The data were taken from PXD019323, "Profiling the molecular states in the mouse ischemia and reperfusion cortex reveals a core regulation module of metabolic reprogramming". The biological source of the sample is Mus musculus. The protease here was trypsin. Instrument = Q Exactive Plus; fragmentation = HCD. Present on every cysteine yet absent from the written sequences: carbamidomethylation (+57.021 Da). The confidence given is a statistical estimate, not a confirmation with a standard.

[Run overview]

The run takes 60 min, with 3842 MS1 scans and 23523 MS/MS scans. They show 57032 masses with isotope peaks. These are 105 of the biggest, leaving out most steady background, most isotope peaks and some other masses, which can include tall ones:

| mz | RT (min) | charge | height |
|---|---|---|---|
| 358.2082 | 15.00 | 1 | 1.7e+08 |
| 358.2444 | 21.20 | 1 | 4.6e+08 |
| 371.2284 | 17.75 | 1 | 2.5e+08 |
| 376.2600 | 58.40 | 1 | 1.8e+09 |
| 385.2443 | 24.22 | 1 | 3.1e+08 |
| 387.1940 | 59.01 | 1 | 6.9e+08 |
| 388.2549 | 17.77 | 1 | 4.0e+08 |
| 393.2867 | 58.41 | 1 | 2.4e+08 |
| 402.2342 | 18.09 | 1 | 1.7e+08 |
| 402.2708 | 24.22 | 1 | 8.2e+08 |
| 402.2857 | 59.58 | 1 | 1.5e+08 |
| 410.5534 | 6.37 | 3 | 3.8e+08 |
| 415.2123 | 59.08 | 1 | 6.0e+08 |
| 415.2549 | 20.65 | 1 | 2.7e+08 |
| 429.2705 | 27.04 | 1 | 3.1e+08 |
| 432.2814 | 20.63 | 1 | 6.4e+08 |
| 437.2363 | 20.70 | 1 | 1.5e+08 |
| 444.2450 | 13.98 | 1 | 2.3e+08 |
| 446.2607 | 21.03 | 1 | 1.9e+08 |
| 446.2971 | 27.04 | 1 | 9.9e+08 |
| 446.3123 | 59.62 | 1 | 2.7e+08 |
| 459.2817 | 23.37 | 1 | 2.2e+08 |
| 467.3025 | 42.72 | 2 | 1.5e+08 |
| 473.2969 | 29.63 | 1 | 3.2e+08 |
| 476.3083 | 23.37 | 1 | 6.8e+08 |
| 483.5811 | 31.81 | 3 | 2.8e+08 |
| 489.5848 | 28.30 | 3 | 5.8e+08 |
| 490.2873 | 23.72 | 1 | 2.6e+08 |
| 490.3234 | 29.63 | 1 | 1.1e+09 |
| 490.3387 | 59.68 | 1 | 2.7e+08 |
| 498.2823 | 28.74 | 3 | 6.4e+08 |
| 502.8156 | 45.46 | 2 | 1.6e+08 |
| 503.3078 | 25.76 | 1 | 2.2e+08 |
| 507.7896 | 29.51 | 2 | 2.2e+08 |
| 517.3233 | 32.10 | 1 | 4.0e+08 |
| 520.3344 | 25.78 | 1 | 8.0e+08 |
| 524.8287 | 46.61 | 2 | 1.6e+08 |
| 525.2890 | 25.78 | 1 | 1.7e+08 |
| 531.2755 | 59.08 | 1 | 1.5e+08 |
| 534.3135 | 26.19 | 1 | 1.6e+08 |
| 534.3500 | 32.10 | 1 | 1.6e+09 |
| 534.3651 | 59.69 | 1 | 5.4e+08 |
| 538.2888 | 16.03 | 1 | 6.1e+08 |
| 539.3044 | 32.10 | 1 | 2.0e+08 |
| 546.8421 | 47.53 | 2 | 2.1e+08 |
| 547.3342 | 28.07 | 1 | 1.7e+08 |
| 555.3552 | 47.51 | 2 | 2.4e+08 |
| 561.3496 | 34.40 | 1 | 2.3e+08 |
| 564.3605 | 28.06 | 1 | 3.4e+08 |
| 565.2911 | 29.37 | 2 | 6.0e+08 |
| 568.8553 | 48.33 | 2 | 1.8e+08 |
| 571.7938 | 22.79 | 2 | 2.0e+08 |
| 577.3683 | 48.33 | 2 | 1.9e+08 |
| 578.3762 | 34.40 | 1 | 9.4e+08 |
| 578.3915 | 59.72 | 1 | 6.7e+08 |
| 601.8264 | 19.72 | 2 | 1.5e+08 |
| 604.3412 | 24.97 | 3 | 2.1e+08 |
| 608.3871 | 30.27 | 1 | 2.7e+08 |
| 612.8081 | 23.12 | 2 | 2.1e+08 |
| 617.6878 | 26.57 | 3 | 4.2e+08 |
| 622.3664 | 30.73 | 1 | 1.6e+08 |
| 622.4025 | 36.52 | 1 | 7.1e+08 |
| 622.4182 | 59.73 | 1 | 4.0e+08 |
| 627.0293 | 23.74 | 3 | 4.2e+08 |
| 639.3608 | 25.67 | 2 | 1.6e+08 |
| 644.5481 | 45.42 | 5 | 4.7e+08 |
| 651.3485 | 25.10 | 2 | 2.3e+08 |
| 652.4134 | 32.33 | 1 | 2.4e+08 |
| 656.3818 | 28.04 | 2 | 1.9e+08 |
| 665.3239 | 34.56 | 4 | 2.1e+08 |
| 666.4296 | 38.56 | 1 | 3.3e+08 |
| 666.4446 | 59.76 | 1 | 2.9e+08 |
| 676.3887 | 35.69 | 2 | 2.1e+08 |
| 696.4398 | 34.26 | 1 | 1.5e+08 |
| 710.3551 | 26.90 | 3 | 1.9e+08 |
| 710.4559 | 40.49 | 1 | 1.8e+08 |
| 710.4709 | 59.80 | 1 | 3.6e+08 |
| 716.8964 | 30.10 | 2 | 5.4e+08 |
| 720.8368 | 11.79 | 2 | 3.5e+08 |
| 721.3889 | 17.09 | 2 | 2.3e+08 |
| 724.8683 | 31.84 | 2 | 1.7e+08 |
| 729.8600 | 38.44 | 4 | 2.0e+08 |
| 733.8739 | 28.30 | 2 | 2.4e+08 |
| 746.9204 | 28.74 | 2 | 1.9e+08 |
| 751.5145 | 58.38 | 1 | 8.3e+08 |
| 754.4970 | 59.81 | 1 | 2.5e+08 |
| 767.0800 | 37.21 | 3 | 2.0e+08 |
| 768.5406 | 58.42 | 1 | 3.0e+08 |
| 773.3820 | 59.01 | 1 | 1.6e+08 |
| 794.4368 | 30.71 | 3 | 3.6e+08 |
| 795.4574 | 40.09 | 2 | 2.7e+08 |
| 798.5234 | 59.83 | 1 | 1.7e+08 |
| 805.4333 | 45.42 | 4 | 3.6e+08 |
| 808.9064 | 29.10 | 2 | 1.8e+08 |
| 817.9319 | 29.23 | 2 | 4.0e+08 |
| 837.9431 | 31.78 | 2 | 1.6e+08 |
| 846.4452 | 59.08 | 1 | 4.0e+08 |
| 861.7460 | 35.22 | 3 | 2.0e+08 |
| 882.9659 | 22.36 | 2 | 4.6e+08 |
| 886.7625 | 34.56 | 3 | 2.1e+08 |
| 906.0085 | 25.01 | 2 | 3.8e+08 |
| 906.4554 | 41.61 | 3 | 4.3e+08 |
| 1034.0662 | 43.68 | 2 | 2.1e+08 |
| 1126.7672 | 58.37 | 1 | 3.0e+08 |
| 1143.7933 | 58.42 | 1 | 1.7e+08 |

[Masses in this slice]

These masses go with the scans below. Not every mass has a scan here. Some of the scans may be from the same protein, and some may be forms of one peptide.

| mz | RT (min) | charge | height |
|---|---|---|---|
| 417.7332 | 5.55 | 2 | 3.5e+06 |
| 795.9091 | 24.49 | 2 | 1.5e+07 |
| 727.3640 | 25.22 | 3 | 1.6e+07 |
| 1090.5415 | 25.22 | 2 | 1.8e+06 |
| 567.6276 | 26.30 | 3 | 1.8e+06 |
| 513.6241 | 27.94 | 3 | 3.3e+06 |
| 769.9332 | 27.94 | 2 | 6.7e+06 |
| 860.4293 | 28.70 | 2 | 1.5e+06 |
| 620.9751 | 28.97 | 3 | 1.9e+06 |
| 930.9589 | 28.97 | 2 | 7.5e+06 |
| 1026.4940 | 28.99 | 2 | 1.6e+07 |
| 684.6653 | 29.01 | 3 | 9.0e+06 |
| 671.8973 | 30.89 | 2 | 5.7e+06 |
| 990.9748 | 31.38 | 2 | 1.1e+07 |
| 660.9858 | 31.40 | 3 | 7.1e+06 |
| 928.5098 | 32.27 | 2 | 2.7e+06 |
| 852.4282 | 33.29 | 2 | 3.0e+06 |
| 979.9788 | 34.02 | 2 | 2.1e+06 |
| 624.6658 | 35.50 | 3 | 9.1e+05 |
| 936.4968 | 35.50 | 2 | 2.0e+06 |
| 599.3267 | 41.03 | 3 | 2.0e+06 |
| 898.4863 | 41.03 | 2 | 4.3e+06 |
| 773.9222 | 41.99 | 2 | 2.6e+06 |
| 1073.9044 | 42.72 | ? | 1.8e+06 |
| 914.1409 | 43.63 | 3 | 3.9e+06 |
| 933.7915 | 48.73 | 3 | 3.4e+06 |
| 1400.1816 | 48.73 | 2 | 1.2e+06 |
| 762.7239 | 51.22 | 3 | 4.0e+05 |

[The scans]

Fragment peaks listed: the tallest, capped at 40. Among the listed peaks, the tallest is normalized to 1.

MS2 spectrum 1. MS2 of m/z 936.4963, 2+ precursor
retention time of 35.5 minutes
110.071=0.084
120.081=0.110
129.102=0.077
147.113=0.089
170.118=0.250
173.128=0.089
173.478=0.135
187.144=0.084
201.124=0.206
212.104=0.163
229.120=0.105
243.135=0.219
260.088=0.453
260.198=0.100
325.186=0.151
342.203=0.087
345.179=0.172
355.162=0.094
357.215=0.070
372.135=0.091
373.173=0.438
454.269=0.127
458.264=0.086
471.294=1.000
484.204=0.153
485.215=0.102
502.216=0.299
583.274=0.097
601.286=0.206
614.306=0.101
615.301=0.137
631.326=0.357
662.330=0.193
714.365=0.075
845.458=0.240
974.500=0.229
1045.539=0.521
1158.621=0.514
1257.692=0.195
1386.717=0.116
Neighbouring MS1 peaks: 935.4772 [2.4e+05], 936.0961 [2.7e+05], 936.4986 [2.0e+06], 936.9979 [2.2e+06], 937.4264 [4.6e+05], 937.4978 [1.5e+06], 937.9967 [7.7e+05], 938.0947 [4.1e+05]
Interpretation: ISGDLEVLAEK(hib)CPNLK (90%)
Protein: Acidic leucine-rich nuclear phosphoprotein 32 family member A (Anp32a, O35381) (or a close relative)
Identified fragments: 129.10 [y1-H2O], 147.11 [y1], 173.13 [a2], 201.12 [b2], 212.10 [int(PN)], 229.12 [int(DL)], 243.14 [int(LE)], 260.09 [int(SGD)], 260.20 [y2], 325.19 [int(PNL)], 342.20 [int(LEV)], 345.18 [a4], 355.16 [b4-H2O], 357.22 [y3-NH3], 372.14 [int(CPN)], 373.17 [b4], 454.27 [y4-NH3], 471.29 [y4], 615.30 [b6], 631.33 [y5], 714.37 [b7], 845.46 [y6], 974.50 [y7], 1045.54 [y8], 1158.62 [y9], 1257.69 [y10]

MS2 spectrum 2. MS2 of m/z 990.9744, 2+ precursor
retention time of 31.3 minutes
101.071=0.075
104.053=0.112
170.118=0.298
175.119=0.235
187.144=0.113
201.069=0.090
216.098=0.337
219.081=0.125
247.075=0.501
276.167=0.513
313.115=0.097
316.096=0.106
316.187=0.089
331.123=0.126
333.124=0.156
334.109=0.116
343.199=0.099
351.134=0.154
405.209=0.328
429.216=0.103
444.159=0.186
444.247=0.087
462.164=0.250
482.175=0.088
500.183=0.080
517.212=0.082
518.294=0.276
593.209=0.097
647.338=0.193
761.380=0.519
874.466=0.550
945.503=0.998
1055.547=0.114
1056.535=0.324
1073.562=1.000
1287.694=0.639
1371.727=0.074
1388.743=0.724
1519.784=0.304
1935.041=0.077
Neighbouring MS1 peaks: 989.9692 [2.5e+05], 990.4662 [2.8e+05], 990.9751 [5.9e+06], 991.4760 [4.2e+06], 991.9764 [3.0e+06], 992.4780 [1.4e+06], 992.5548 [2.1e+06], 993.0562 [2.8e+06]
Interpretation: MDSQMTK(hib)QALNEIETR (90%)
Protein: Syntaxin-1B (Stx1b, P61264)
Identified fragments: 101.07 [immonium Q], 104.05 [immonium M], 175.12 [y1], 216.10 [int(SQ)], 219.08 [a2], 247.08 [b2], 276.17 [y2], 313.12 [int(DSQ-H2O)], 316.10 [b3-H2O], 316.19 [int(TK(hib))], 331.12 [int(DSQ)], 334.11 [b3], 343.20 [int(K(hib)Q)], 405.21 [y3], 444.16 [b4-H2O], 444.25 [int(TK(hib)Q)], 462.16 [b4], 518.29 [y4], 593.21 [b5], 647.34 [y5], 761.38 [y6], 874.47 [y7], 945.50 [y8], 1055.55 [y9-H2O], 1056.54 [y9-NH3], 1073.56 [y9], 1287.69 [y10], 1371.73 [y11-NH3], 1388.74 [y11], 1519.78 [y12]

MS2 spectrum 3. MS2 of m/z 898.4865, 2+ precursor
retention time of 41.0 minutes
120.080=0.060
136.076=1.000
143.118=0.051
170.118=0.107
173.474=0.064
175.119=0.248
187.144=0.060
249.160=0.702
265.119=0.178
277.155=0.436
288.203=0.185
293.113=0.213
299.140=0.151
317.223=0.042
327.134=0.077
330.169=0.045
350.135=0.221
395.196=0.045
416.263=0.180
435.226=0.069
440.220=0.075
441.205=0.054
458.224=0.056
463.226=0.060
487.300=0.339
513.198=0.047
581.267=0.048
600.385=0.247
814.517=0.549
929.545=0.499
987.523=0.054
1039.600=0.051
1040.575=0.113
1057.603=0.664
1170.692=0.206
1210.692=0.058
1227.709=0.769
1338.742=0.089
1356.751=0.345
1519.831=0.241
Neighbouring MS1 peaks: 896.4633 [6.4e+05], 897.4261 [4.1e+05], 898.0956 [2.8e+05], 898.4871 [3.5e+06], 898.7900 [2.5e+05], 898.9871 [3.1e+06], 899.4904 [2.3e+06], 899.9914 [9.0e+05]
Interpretation: LYYEGLQDK(hib)LAQIR (90%)
Protein: Hepatocyte growth factor-regulated tyrosine kinase substrate (Hgs, Q99LI8)
Identified fragments: 136.08 [immonium Y], 175.12 [y1], 249.16 [a2], 265.12 [int(YE-CO)], 277.16 [b2], 288.20 [y2], 293.11 [int(YE)], 299.14 [int(YY-CO)], 327.13 [int(YY)], 330.17 [int(DK(hib))], 350.14 [int(YEG)], 416.26 [y3], 440.22 [b3], 458.22 [int(QDK(hib))], 487.30 [y4], 513.20 [int(YYEG)], 600.39 [y5], 814.52 [y6], 929.55 [y7], 1039.60 [y8-H2O], 1040.58 [y8-NH3], 1057.60 [y8], 1170.69 [y9], 1210.69 [y10-NH3], 1227.71 [y10], 1338.74 [y11-H2O], 1356.75 [y11]

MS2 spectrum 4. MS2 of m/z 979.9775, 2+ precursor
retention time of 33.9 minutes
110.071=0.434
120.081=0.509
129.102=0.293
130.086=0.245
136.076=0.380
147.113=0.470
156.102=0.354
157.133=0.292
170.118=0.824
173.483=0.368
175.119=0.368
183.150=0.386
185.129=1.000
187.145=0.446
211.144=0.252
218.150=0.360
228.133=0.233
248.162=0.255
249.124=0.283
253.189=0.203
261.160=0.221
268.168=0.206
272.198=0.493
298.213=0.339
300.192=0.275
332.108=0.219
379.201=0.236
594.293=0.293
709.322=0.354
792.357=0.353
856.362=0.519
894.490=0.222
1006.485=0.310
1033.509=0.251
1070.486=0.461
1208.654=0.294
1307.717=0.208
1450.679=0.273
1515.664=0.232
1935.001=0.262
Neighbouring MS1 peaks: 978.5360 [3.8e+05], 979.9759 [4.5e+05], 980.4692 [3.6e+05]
Interpretation: LAIFTDDIK(hib)M(ox)DSQMTK (90%)
Protein: Syntaxin-1B (Stx1b, P61264)
Identified fragments: 120.08 [immonium F], 129.10 [y1-H2O], 130.09 [y1-NH3], 147.11 [y1], 157.13 [a2], 185.13 [b2], 248.16 [y2], 298.21 [b3], 332.11 [int(TDD)], 379.20 [y3], 594.29 [y5], 709.32 [y6], 792.36 [y7-CH4SO], 856.36 [y7], 1006.49 [y8-CH4SO], 1070.49 [y8], 1450.68 [y12-CH4SO]

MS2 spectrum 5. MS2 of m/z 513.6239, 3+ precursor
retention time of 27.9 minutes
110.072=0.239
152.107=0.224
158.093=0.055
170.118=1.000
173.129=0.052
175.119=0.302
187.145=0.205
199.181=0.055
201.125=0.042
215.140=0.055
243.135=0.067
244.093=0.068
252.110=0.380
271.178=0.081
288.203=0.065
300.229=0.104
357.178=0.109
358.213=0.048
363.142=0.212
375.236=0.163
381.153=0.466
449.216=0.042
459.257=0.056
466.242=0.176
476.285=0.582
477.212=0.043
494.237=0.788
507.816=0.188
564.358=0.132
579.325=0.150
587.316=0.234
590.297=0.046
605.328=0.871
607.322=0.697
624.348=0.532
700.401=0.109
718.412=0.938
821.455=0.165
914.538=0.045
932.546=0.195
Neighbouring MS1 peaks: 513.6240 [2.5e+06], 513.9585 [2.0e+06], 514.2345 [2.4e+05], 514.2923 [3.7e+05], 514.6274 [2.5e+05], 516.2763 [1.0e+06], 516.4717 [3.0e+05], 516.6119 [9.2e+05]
Interpretation: HNEIIK(hib)LETSIR (90%)
Protein: Syntaxin-1B (Stx1b, P61264)
Identified fragments: 110.07 [immonium H], 158.09 [y1-NH3], 173.13 [int(SI-CO)], 175.12 [y1], 201.13 [int(SI)], 215.14 [int(EI-CO)], 243.14 [int(EI)], 244.09 [int(NE)], 252.11 [b2], 271.18 [y2-NH3], 288.20 [y2], 357.18 [int(NEI)], 358.21 [y3-NH3], 363.14 [b3-H2O], 375.24 [y3], 381.15 [b3], 459.26 [y4-NH3], 466.24 [a4], 476.29 [y4], 477.21 [b4-NH3], 494.24 [b4], 579.33 [a5], 587.32 [y5-H2O], 590.30 [b5-NH3], 605.33 [y5], 607.32 [b5], 700.40 [y6-H2O], 718.41 [y6], 821.46 [b6], 914.54 [y7-H2O], 932.55 [y7]

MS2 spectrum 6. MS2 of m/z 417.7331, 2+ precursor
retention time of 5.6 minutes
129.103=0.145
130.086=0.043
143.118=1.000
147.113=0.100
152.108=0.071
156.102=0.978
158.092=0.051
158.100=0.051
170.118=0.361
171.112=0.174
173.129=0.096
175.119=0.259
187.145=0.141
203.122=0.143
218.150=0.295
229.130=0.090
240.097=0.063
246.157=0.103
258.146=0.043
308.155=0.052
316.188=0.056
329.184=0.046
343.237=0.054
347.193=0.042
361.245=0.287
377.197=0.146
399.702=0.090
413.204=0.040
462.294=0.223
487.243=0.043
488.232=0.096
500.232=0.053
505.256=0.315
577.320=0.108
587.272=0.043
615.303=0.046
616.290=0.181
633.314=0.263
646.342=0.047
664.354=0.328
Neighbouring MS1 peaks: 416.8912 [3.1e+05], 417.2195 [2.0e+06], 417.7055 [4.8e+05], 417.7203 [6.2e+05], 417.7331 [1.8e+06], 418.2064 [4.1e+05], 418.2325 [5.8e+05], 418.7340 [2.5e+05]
Interpretation: AVSDTK(hib)K (90%)
Protein: Syntaxin-1B (Stx1b, P61264) (or a close relative)
Identified fragments: 129.10 [y1-H2O], 130.09 [y1-NH3], 143.12 [a2], 147.11 [y1], 171.11 [b2], 258.15 [b3], 343.24 [y2-H2O], 361.25 [y2], 462.29 [y3], 577.32 [y4], 646.34 [y5-H2O], 664.35 [y5]

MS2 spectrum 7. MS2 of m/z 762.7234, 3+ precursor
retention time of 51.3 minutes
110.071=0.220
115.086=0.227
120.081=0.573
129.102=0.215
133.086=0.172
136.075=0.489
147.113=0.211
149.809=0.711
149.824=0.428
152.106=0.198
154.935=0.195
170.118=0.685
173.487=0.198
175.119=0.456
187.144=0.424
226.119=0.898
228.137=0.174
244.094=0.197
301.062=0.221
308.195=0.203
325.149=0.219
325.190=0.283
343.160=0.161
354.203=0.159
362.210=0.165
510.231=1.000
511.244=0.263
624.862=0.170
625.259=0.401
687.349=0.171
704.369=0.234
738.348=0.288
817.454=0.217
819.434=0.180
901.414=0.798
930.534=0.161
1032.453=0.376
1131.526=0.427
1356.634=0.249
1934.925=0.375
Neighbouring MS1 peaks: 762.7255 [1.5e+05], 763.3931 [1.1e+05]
Interpretation: ENVFK(hib)LLPQVMYLDGYDR (90%)
Protein: Acidic leucine-rich nuclear phosphoprotein 32 family member A (Anp32a, O35381)
Identified fragments: 120.08 [immonium F], 136.08 [immonium Y], 175.12 [y1], 226.12 [int(PQ)], 228.14 [int(QV)], 244.09 [b2], 325.15 [b3-H2O], 325.19 [int(PQV)], 343.16 [b3], 362.21 [int(FK(hib))], 510.23 [y4], 625.26 [y5], 687.35 [b5-NH3], 704.37 [b5], 738.35 [y6], 817.45 [b6], 901.41 [y7], 930.53 [b7], 1032.45 [y8], 1131.53 [y9], 1356.63 [y11]

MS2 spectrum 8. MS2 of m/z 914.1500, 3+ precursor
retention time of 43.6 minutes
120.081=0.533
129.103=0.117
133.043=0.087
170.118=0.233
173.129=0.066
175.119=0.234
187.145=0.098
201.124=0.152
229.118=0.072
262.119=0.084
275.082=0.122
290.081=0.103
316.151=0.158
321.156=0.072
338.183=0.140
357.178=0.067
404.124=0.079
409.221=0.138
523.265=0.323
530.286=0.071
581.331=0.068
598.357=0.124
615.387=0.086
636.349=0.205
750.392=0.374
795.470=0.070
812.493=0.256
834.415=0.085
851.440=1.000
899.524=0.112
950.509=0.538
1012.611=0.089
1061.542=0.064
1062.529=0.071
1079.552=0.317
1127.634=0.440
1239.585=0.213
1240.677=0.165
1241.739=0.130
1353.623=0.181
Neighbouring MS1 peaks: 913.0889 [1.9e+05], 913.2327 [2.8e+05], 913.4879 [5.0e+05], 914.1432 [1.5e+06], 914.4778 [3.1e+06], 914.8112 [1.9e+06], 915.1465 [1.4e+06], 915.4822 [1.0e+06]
Interpretation: KLENLK(hib)SLDLFNCEVTNLNAYR (90%)
Protein: Acidic leucine-rich nuclear phosphoprotein 32 family member A (Anp32a, O35381)
Identified fragments: 120.08 [immonium F], 133.04 [immonium C(cam)], 173.13 [int(SL-CO)], 175.12 [y1], 201.12 [int(SL)], 229.12 [int(LD)], 262.12 [int(FN)], 275.08 [int(NC)], 290.08 [int(CE)], 316.15 [int(SLD)], 321.16 [y2-NH3], 338.18 [y2], 357.18 [int(LEN)], 404.12 [int(NCE)], 409.22 [y3], 523.27 [y4], 530.29 [int(K(hib)SLD)], 581.33 [b5-NH3], 598.36 [b5], 636.35 [y5], 750.39 [y6], 795.47 [b6-NH3], 812.49 [b6], 834.42 [y7-NH3], 851.44 [y7], 899.52 [b7], 950.51 [y8], 1012.61 [b8], 1061.54 [y9-H2O], 1062.53 [y9-NH3], 1079.55 [y9], 1127.63 [b9], 1239.59 [y10], 1353.62 [y11]

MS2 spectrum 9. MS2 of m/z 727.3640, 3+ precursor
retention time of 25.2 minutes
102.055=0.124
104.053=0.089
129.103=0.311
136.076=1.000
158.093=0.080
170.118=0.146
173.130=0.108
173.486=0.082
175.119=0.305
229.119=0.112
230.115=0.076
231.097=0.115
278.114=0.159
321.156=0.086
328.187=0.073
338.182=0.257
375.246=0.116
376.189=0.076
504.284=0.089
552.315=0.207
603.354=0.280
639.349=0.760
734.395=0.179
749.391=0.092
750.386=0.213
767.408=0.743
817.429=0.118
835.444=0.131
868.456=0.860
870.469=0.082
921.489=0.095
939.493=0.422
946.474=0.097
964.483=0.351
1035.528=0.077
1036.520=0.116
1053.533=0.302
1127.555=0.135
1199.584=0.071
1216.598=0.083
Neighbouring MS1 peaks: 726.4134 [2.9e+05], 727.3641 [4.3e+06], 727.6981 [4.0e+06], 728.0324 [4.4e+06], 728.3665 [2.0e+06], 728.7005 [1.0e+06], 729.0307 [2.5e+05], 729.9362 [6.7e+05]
Interpretation: KFVEVMTEYNATQSK(hib)YR (90%)
Protein: Syntaxin-1B (Stx1b, P61264)
Identified fragments: 102.06 [immonium E], 104.05 [immonium M], 136.08 [immonium Y], 158.09 [y1-NH3], 175.12 [y1], 229.12 [int(VE)], 230.12 [int(TQ)], 231.10 [int(TE)], 278.11 [int(YN)], 321.16 [y2-NH3], 328.19 [int(VEV)], 338.18 [y2], 375.25 [b3], 376.19 [int(FVE)], 504.28 [b4], 552.32 [y3], 603.35 [b5], 639.35 [y4], 734.40 [b6], 749.39 [y5-H2O], 750.39 [y5-NH3], 767.41 [y5], 817.43 [b7-H2O], 835.44 [b7], 868.46 [y6], 921.49 [y7-H2O], 939.49 [y7], 946.47 [b8-H2O], 964.48 [b8], 1035.53 [y8-H2O], 1036.52 [y8-NH3], 1053.53 [y8], 1127.56 [b9], 1199.58 [y9-NH3], 1216.60 [y9]

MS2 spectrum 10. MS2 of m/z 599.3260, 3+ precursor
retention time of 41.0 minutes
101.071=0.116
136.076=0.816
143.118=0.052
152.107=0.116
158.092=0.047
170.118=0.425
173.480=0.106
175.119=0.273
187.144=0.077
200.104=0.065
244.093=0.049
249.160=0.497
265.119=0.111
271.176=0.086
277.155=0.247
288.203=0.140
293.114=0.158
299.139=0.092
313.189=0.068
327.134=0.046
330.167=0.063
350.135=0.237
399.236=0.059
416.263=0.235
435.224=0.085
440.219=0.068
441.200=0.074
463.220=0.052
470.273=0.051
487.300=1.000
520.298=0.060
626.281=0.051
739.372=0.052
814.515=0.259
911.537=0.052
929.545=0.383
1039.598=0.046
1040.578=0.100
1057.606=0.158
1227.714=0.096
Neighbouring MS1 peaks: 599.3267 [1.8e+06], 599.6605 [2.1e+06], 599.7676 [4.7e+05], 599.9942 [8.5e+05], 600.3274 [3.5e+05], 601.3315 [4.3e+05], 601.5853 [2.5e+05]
The same neutral mass as scan 3, in a different charge state and at about the same time. Recurring here: scan 3's y1, y2, y3, y4, y6, y7, y8 and y10.
Interpretation: LYYEGLQDK(hib)LAQIR (90%)
Protein: Hepatocyte growth factor-regulated tyrosine kinase substrate (Hgs, Q99LI8)
Identified fragments: 101.07 [immonium Q], 136.08 [immonium Y], 158.09 [y1-NH3], 175.12 [y1], 200.10 [int(AQ)], 244.09 [int(QD)], 249.16 [a2], 265.12 [int(YE-CO)], 271.18 [y2-NH3], 277.16 [b2], 288.20 [y2], 293.11 [int(YE)], 299.14 [int(YY-CO)], 313.19 [int(LAQ)], 327.13 [int(YY)], 330.17 [int(DK(hib))], 350.14 [int(YEG)], 399.24 [y3-NH3], 416.26 [y3], 440.22 [b3], 463.22 [int(YEGL)], 470.27 [y4-NH3], 487.30 [y4], 520.30 [y8-H2O 2+], 626.28 [b5], 739.37 [b6], 814.52 [y6], 911.54 [y7-H2O], 929.55 [y7], 1039.60 [y8-H2O], 1040.58 [y8-NH3], 1057.61 [y8], 1227.71 [y10]

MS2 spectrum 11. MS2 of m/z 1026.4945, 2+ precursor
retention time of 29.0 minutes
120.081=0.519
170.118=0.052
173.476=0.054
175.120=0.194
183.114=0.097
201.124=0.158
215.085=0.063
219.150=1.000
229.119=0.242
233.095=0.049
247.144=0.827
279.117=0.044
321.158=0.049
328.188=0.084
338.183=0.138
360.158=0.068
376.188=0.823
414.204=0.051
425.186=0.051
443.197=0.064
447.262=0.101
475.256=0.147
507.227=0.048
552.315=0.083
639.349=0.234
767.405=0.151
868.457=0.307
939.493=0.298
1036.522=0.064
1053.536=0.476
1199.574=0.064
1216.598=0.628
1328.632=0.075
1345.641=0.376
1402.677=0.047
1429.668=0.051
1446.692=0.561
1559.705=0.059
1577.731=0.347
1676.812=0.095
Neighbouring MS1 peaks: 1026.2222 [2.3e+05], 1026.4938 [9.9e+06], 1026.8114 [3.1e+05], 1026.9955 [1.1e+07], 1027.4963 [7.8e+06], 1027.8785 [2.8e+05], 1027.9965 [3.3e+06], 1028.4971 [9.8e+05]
Compared with scan 9, the neutral mass is about 128.10 Da lighter. Shared peaks include that scan's y2, y3, y4, y5, y6, y7, y8 and y9. Shifted by that mass: scan 9's b3 to 247.14 (b2 here), b4 to 376.19 (b3 here), b5 to 475.26 (b4 here).
Interpretation: FVEVMTEYNATQSK(hib)YR (90%)
Protein: Syntaxin-1B (Stx1b, P61264)
Identified fragments: 120.08 [immonium F], 175.12 [y1], 201.12 [int(VE-CO)], 215.09 [int(MT-H2O)], 219.15 [a2], 229.12 [int(VE)], 233.10 [int(MT)], 247.14 [b2], 321.16 [y2-NH3], 328.19 [int(VEV)], 338.18 [y2], 360.16 [int(EVM)], 376.19 [b3], 447.26 [a4], 475.26 [b4], 552.32 [y3], 639.35 [y4], 767.41 [y5], 868.46 [y6], 939.49 [y7], 1053.54 [y8], 1199.57 [y9-NH3], 1216.60 [y9], 1345.64 [y10], 1429.67 [y11-NH3], 1446.69 [y11], 1577.73 [y12], 1676.81 [y13]

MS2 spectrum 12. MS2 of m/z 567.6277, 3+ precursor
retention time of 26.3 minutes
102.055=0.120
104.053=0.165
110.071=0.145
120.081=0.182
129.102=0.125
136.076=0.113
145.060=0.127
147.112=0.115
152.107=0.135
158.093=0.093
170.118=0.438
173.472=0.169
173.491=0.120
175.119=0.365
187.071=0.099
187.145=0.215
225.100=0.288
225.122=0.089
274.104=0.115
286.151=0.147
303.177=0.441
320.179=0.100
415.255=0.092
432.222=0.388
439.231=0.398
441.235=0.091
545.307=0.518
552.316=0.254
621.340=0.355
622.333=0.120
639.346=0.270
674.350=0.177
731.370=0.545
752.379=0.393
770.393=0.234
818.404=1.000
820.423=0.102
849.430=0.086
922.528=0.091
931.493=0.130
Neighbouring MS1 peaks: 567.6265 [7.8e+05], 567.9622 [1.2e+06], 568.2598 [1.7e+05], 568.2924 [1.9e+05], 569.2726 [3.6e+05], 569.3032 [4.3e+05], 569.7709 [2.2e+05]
Interpretation: SHK(hib)LSMLSGELEQR (90%)
Protein: Coiled-coil domain-containing protein 92 (Ccdc92, Q8VDN4)
Identified fragments: 102.06 [immonium E], 104.05 [immonium M], 110.07 [immonium H], 145.06 [int(SG)], 158.09 [y1-NH3], 175.12 [y1], 187.07 [int(GE)], 225.10 [b2], 274.10 [int(SGE)], 286.15 [y2-NH3], 303.18 [y2], 320.18 [b5 2+], 415.26 [int(K(hib)LS)], 432.22 [y3], 439.23 [b3], 545.31 [y4], 552.32 [b4], 621.34 [b5-H2O], 639.35 [b5], 674.35 [y5], 731.37 [y6], 752.38 [b6-H2O], 770.39 [b6], 818.40 [y7], 931.49 [y8]

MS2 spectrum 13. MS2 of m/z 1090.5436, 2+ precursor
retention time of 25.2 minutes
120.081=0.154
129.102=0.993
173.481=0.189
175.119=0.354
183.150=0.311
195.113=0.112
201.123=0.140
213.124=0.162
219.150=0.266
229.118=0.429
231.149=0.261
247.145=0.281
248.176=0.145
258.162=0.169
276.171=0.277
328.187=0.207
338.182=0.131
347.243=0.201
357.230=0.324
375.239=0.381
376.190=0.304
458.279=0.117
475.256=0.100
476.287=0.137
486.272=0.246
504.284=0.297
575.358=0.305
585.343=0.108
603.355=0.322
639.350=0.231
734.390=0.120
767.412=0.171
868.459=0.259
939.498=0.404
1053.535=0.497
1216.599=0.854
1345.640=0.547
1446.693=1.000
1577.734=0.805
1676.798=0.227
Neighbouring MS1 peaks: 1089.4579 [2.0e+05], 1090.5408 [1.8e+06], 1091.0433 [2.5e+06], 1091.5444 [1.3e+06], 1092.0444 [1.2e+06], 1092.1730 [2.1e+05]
Same neutral mass as scan 9, at another charge and at about the same time. Recurring here: that scan's y1, y2, y4, y5, y6, y7, y8 and y9.
Interpretation: KFVEVMTEYNATQSK(hib)YR (90%)
Protein: Syntaxin-1B (Stx1b, P61264)
Identified fragments: 120.08 [immonium F], 175.12 [y1], 201.12 [int(VE-CO)], 219.15 [int(FV-CO)], 229.12 [int(VE)], 247.15 [int(FV)], 248.18 [a2], 258.16 [b2-H2O], 276.17 [b2], 328.19 [int(VEV)], 338.18 [y2], 347.24 [a3], 357.23 [b3-H2O], 375.24 [b3], 376.19 [int(FVE)], 475.26 [int(FVEV)], 476.29 [a4], 486.27 [b4-H2O], 504.28 [b4], 575.36 [a5], 585.34 [b5-H2O], 603.36 [b5], 639.35 [y4], 734.39 [b6], 767.41 [y5], 868.46 [y6], 939.50 [y7], 1053.54 [y8], 1216.60 [y9], 1345.64 [y10], 1446.69 [y11], 1577.73 [y12], 1676.80 [y13]

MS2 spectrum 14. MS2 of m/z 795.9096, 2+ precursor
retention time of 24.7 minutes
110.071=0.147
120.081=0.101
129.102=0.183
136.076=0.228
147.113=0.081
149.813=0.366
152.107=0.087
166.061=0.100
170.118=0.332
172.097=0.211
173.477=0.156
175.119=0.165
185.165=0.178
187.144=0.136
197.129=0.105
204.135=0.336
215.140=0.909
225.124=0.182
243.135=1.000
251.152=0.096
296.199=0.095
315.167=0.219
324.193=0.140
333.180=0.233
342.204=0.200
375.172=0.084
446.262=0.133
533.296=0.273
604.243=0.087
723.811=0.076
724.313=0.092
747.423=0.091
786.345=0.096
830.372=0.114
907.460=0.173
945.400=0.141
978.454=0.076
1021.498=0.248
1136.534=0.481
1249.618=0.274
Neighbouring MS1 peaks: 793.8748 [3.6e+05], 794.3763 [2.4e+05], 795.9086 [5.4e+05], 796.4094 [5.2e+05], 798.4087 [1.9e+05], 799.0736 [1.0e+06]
Interpretation: ELVLDNCK(hib)SIEGK (90%)
Protein: Acidic leucine-rich nuclear phosphoprotein 32 family member A (Anp32a, O35381)
Identified fragments: 129.10 [y1-H2O], 147.11 [y1], 204.14 [y2], 215.14 [a2], 225.12 [b2-H2O], 243.14 [b2], 315.17 [y3-H2O], 324.19 [b3-H2O], 333.18 [y3], 342.20 [b3], 375.17 [int(CK(hib))], 446.26 [y4], 533.30 [y5], 604.24 [int(DNCK(hib))], 747.42 [y6], 907.46 [y7], 1021.50 [y8], 1136.53 [y9], 1249.62 [y10]

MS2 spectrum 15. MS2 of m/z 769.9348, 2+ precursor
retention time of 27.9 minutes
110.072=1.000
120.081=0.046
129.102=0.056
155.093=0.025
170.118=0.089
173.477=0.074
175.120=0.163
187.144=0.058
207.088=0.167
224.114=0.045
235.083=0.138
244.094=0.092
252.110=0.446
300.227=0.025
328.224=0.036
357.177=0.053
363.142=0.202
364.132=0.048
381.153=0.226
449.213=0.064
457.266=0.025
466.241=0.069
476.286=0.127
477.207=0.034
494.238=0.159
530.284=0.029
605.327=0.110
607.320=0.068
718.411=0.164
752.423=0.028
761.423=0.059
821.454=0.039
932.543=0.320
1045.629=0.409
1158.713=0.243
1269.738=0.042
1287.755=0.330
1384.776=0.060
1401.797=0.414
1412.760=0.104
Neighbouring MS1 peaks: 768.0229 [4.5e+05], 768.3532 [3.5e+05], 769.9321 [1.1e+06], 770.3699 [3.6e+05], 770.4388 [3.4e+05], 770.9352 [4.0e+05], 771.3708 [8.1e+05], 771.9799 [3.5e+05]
The same neutral mass as scan 5, at another charge and at about the same time. The peaks in common include that scan's b4, b5, b6, y1, y4, y5, y6 and y7.
Interpretation: HNEIIK(hib)LETSIR (90%)
Protein: Syntaxin-1B (Stx1b, P61264)
Identified fragments: 110.07 [immonium H], 175.12 [y1], 224.11 [a2], 235.08 [b2-NH3], 244.09 [int(NE)], 252.11 [b2], 300.23 [int(IK(hib)-CO)], 328.22 [int(IK(hib))], 357.18 [int(NEI)], 363.14 [b3-H2O], 381.15 [b3], 457.27 [int(K(hib)LE)], 466.24 [a4], 476.29 [y4], 477.21 [b4-NH3], 494.24 [b4], 605.33 [y5], 607.32 [b5], 718.41 [y6], 761.42 [parent-NH3 2+], 821.45 [b6], 932.54 [y7], 1045.63 [y8], 1158.71 [y9], 1269.74 [y10-H2O], 1287.76 [y10], 1384.78 [y11-NH3], 1401.80 [y11]

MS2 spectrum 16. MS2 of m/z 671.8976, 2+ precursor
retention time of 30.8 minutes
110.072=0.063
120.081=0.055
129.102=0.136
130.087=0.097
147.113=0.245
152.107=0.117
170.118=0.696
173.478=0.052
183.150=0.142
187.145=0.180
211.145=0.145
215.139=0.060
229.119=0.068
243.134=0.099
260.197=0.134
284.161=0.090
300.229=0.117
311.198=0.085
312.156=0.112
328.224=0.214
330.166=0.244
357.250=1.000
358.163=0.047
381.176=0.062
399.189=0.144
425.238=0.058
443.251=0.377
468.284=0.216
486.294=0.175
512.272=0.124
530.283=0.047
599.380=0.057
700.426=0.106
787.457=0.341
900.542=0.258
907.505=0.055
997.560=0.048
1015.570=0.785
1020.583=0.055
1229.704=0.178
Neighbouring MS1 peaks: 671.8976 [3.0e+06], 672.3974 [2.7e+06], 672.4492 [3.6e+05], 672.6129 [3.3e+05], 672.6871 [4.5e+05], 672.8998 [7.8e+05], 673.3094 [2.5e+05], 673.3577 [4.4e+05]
Interpretation: IK(hib)DLSTIEPLK (90%)
Protein: Acidic leucine-rich nuclear phosphoprotein 32 family member A (Anp32a, O35381) (or a close relative)
Identified fragments: 129.10 [y1-H2O], 130.09 [y1-NH3], 147.11 [y1], 183.15 [int(PL-CO)], 187.15 [int(TI-CO)], 211.15 [int(PL)], 215.14 [int(TI)], 229.12 [int(DL)], 243.13 [int(IE)], 260.20 [y2], 300.23 [a2], 311.20 [b2-NH3], 328.22 [b2], 330.17 [int(K(hib)D)], 357.25 [y3], 425.24 [b3-H2O], 443.25 [b3], 468.28 [y4-H2O], 486.29 [y4], 530.28 [int(K(hib)DLS)], 599.38 [y5], 700.43 [y6], 787.46 [y7], 900.54 [y8], 997.56 [y9-H2O], 1015.57 [y9], 1229.70 [y10]

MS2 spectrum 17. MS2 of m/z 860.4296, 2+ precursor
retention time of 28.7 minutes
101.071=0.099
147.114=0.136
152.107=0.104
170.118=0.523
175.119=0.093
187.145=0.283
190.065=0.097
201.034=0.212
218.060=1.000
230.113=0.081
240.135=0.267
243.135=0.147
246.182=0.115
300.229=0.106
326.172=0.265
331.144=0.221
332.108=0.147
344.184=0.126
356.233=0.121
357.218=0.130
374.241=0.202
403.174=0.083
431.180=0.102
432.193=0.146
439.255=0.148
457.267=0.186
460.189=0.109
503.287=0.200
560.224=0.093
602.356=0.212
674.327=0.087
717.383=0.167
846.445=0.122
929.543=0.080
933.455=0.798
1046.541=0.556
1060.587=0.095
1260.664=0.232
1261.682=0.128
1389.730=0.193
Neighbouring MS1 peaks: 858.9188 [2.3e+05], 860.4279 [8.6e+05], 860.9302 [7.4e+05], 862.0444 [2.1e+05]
Interpretation: GCIEK(hib)LSEDVEQVK (90%)
Protein: Syntaxin-1B (Stx1b, P61264)
Identified fragments: 101.07 [immonium Q], 147.11 [y1], 190.07 [a2], 218.06 [b2], 243.14 [int(IE)], 246.18 [y2], 326.17 [int(EK(hib)-H2O)], 331.14 [b3], 332.11 [int(SED)], 344.18 [int(EK(hib))], 356.23 [y3-H2O], 357.22 [y3-NH3], 374.24 [y3], 431.18 [int(SEDV)], 432.19 [a4], 439.26 [int(IEK(hib)-H2O)], 457.27 [int(IEK(hib))], 460.19 [b4], 503.29 [y4], 602.36 [y5], 674.33 [b5], 717.38 [y6], 933.46 [y8], 1046.54 [y9], 1260.66 [y10], 1389.73 [y11]

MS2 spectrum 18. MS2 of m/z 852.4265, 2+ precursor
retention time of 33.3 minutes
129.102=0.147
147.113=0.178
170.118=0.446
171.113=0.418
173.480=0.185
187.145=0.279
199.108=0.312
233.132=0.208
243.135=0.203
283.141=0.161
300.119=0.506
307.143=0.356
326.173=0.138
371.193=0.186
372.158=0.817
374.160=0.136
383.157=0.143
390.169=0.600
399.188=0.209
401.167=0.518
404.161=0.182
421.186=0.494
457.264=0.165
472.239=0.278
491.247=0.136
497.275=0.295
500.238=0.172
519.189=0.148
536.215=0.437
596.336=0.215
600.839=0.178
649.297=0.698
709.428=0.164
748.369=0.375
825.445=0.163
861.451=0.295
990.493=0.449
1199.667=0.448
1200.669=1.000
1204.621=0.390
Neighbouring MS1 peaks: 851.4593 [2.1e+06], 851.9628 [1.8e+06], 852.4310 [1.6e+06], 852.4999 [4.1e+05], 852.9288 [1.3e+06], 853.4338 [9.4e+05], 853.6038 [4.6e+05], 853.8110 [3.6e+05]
Interpretation: TPSDVK(hib)ELVLDNCK (90%)
Protein: Acidic leucine-rich nuclear phosphoprotein 32 family member A (Anp32a, O35381)
Identified fragments: 129.10 [y1-H2O], 147.11 [y1], 171.11 [a2], 199.11 [b2], 243.14 [int(EL)], 300.12 [int(PSD)], 307.14 [y2], 383.16 [b4-H2O], 399.19 [int(PSDV)], 401.17 [b4], 404.16 [y3-NH3], 421.19 [y3], 457.26 [int(K(hib)EL)], 472.24 [a5], 500.24 [b5], 519.19 [y4-NH3], 536.22 [y4], 649.30 [y5], 748.37 [y6], 861.45 [y7], 990.49 [y8], 1204.62 [y9]

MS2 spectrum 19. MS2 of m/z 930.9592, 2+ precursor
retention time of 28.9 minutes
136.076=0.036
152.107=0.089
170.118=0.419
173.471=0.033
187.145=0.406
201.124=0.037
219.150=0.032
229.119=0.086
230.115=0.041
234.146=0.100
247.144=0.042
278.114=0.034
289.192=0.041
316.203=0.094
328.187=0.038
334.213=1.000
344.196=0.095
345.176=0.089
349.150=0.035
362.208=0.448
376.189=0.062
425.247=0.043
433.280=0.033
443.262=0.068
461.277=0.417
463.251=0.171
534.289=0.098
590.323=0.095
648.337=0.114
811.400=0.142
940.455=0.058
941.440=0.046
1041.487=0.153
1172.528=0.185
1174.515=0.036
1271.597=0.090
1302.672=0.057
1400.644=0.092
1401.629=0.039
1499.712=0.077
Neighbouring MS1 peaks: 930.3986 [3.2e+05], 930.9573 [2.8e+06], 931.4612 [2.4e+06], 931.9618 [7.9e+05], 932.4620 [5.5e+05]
Interpretation: K(hib)FVEVMTEYNATQSK (90%)
Protein: Syntaxin-1B (Stx1b, P61264)
Identified fragments: 136.08 [immonium Y], 187.15 [a1], 201.12 [int(VE-CO)], 219.15 [int(FV-CO)], 229.12 [int(VE)], 230.12 [int(TQ)], 234.15 [y2], 247.14 [int(FV)], 278.11 [int(YN)], 328.19 [int(VEV)], 334.21 [a2], 344.20 [b2-H2O], 349.15 [int(YNA)], 362.21 [b2], 376.19 [int(FVE)], 433.28 [a3], 443.26 [b3-H2O], 461.28 [b3], 463.25 [y4], 534.29 [y5], 590.32 [b4], 648.34 [y6], 811.40 [y7], 1041.49 [y9], 1172.53 [y10], 1271.60 [y11], 1400.64 [y12], 1499.71 [b12]

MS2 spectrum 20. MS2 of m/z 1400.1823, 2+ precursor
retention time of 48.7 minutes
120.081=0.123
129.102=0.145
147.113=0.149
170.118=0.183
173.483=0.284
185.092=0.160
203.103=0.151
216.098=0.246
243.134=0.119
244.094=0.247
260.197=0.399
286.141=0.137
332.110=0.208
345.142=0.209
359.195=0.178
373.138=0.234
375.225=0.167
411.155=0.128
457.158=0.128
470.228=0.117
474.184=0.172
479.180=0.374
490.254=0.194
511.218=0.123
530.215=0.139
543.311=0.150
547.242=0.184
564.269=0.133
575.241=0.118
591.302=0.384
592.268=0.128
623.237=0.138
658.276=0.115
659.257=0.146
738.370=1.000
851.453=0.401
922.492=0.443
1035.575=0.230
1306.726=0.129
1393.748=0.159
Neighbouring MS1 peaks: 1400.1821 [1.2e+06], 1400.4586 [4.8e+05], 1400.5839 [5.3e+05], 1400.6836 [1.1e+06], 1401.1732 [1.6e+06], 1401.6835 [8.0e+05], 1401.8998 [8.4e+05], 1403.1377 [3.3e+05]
Interpretation: TTTNEELEDMLESGK(hib)LAIFTDDIK (90%)
Protein: Syntaxin-1B (Stx1b, P61264)
Identified fragments: 120.08 [immonium F], 129.10 [y1-H2O], 147.11 [y1], 185.09 [b2-H2O], 203.10 [b2], 216.10 [int(TN)], 243.13 [int(EL)], 244.09 [int(NE)], 260.20 [y2], 286.14 [b3-H2O], 332.11 [int(TDD)], 345.14 [int(TNE)], 359.20 [int(SGK(hib))], 373.14 [int(NEE)], 375.23 [y3], 474.18 [int(TNEE)], 479.18 [int(FTDD)], 490.25 [y4], 530.22 [b5-NH3], 547.24 [b5], 591.30 [y5], 658.28 [b6-H2O], 659.26 [b6-NH3], 738.37 [y6], 851.45 [y7], 922.49 [y8], 1035.58 [y9], 1306.73 [y11]

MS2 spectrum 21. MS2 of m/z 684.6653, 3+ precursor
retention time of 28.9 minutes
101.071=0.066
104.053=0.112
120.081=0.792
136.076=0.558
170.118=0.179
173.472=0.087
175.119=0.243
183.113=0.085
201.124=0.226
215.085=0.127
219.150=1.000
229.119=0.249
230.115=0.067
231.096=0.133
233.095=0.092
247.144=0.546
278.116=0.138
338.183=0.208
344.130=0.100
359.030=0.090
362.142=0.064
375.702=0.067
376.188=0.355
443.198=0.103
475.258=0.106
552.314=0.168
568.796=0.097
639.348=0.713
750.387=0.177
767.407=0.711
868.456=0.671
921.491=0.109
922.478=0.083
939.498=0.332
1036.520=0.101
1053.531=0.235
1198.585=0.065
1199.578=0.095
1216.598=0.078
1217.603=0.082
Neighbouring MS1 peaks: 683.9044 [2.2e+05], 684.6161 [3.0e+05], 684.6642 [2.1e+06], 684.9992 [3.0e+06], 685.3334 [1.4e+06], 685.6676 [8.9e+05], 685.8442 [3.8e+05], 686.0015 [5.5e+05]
The same neutral mass as scan 11, in a different charge state and at about the same time. The peaks in common include that scan's y2, y3, y4, y5, y6, y7, y8 and y9.
Interpretation: FVEVMTEYNATQSK(hib)YR (90%)
Protein: Syntaxin-1B (Stx1b, P61264)
Identified fragments: 101.07 [immonium Q], 104.05 [immonium M], 120.08 [immonium F], 136.08 [immonium Y], 175.12 [y1], 201.12 [int(VE-CO)], 215.09 [int(MT-H2O)], 219.15 [a2], 229.12 [int(VE)], 230.12 [int(TQ)], 231.10 [int(TE)], 233.10 [int(MT)], 247.14 [b2], 278.12 [int(YN)], 338.18 [y2], 376.19 [b3], 475.26 [b4], 552.31 [y3], 639.35 [y4], 750.39 [y5-NH3], 767.41 [y5], 868.46 [y6], 939.50 [y7], 1053.53 [y8], 1198.59 [y9-H2O], 1199.58 [y9-NH3], 1216.60 [y9], 1217.60 [y9 13C]

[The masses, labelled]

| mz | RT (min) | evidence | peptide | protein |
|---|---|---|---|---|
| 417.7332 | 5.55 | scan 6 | AVSDTK(hib)K | Stx1b (or a close relative) |
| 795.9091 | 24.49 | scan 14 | ELVLDNCK(hib)SIEGK | Anp32a |
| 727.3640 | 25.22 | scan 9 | KFVEVMTEYNATQSK(hib)YR | Stx1b |
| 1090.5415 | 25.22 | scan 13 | KFVEVMTEYNATQSK(hib)YR | Stx1b |
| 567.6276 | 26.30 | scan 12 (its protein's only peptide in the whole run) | SHK(hib)LSMLSGELEQR | Ccdc92 (rests on one peptide) |
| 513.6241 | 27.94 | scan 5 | HNEIIK(hib)LETSIR | Stx1b |
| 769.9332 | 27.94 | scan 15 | HNEIIK(hib)LETSIR | Stx1b |
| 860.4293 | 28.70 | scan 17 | GCIEK(hib)LSEDVEQVK | Stx1b |
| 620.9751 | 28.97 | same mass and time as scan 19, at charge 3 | K(hib)FVEVMTEYNATQSK | Stx1b |
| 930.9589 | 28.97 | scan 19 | K(hib)FVEVMTEYNATQSK | Stx1b |
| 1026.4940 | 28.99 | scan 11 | FVEVMTEYNATQSK(hib)YR | Stx1b |
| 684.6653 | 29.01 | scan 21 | FVEVMTEYNATQSK(hib)YR | Stx1b |
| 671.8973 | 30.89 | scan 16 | IK(hib)DLSTIEPLK | Anp32a (or a close relative) |
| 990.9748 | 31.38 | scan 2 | MDSQMTK(hib)QALNEIETR | Stx1b |
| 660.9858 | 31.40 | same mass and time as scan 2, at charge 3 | MDSQMTK(hib)QALNEIETR | Stx1b |
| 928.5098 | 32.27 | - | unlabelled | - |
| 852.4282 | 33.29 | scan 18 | TPSDVK(hib)ELVLDNCK | Anp32a |
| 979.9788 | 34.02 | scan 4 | LAIFTDDIK(hib)M(ox)DSQMTK | Stx1b |
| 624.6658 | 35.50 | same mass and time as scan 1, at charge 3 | ISGDLEVLAEK(hib)CPNLK | Anp32a (or a close relative) |
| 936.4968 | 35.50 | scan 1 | ISGDLEVLAEK(hib)CPNLK | Anp32a (or a close relative) |
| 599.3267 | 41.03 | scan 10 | LYYEGLQDK(hib)LAQIR | Hgs |
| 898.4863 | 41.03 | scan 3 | LYYEGLQDK(hib)LAQIR | Hgs |
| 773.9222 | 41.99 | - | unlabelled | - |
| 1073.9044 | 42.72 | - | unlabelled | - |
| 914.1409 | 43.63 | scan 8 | KLENLK(hib)SLDLFNCEVTNLNAYR | Anp32a |
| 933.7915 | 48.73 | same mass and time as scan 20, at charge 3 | TTTNEELEDMLESGK(hib)LAIFTDDIK | Stx1b |
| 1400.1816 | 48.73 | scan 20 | TTTNEELEDMLESGK(hib)LAIFTDDIK | Stx1b |
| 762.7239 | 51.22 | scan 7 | ENVFK(hib)LLPQVMYLDGYDR | Anp32a |

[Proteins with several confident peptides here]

- Scans 1, 7, 8, 14, 16 and 18: 6 peptides of Acidic leucine-rich nuclear phosphoprotein 32 family member A (Anp32a, O35381). These scans cover residues 15-33, 76-91 and 100-150 of its 247 residues. 2 of the peptides could also come from a close relative.
- Scans 2, 4, 5, 6, 9, 11, 13, 15, 17, 19, 20 and 21: 9 peptides of Syntaxin-1B (Stx1b, P61264). These scans cover residues 41-54, 125-141, 158-209 and 246-252 of its 288 residues. 1 of the peptides could also come from a close relative.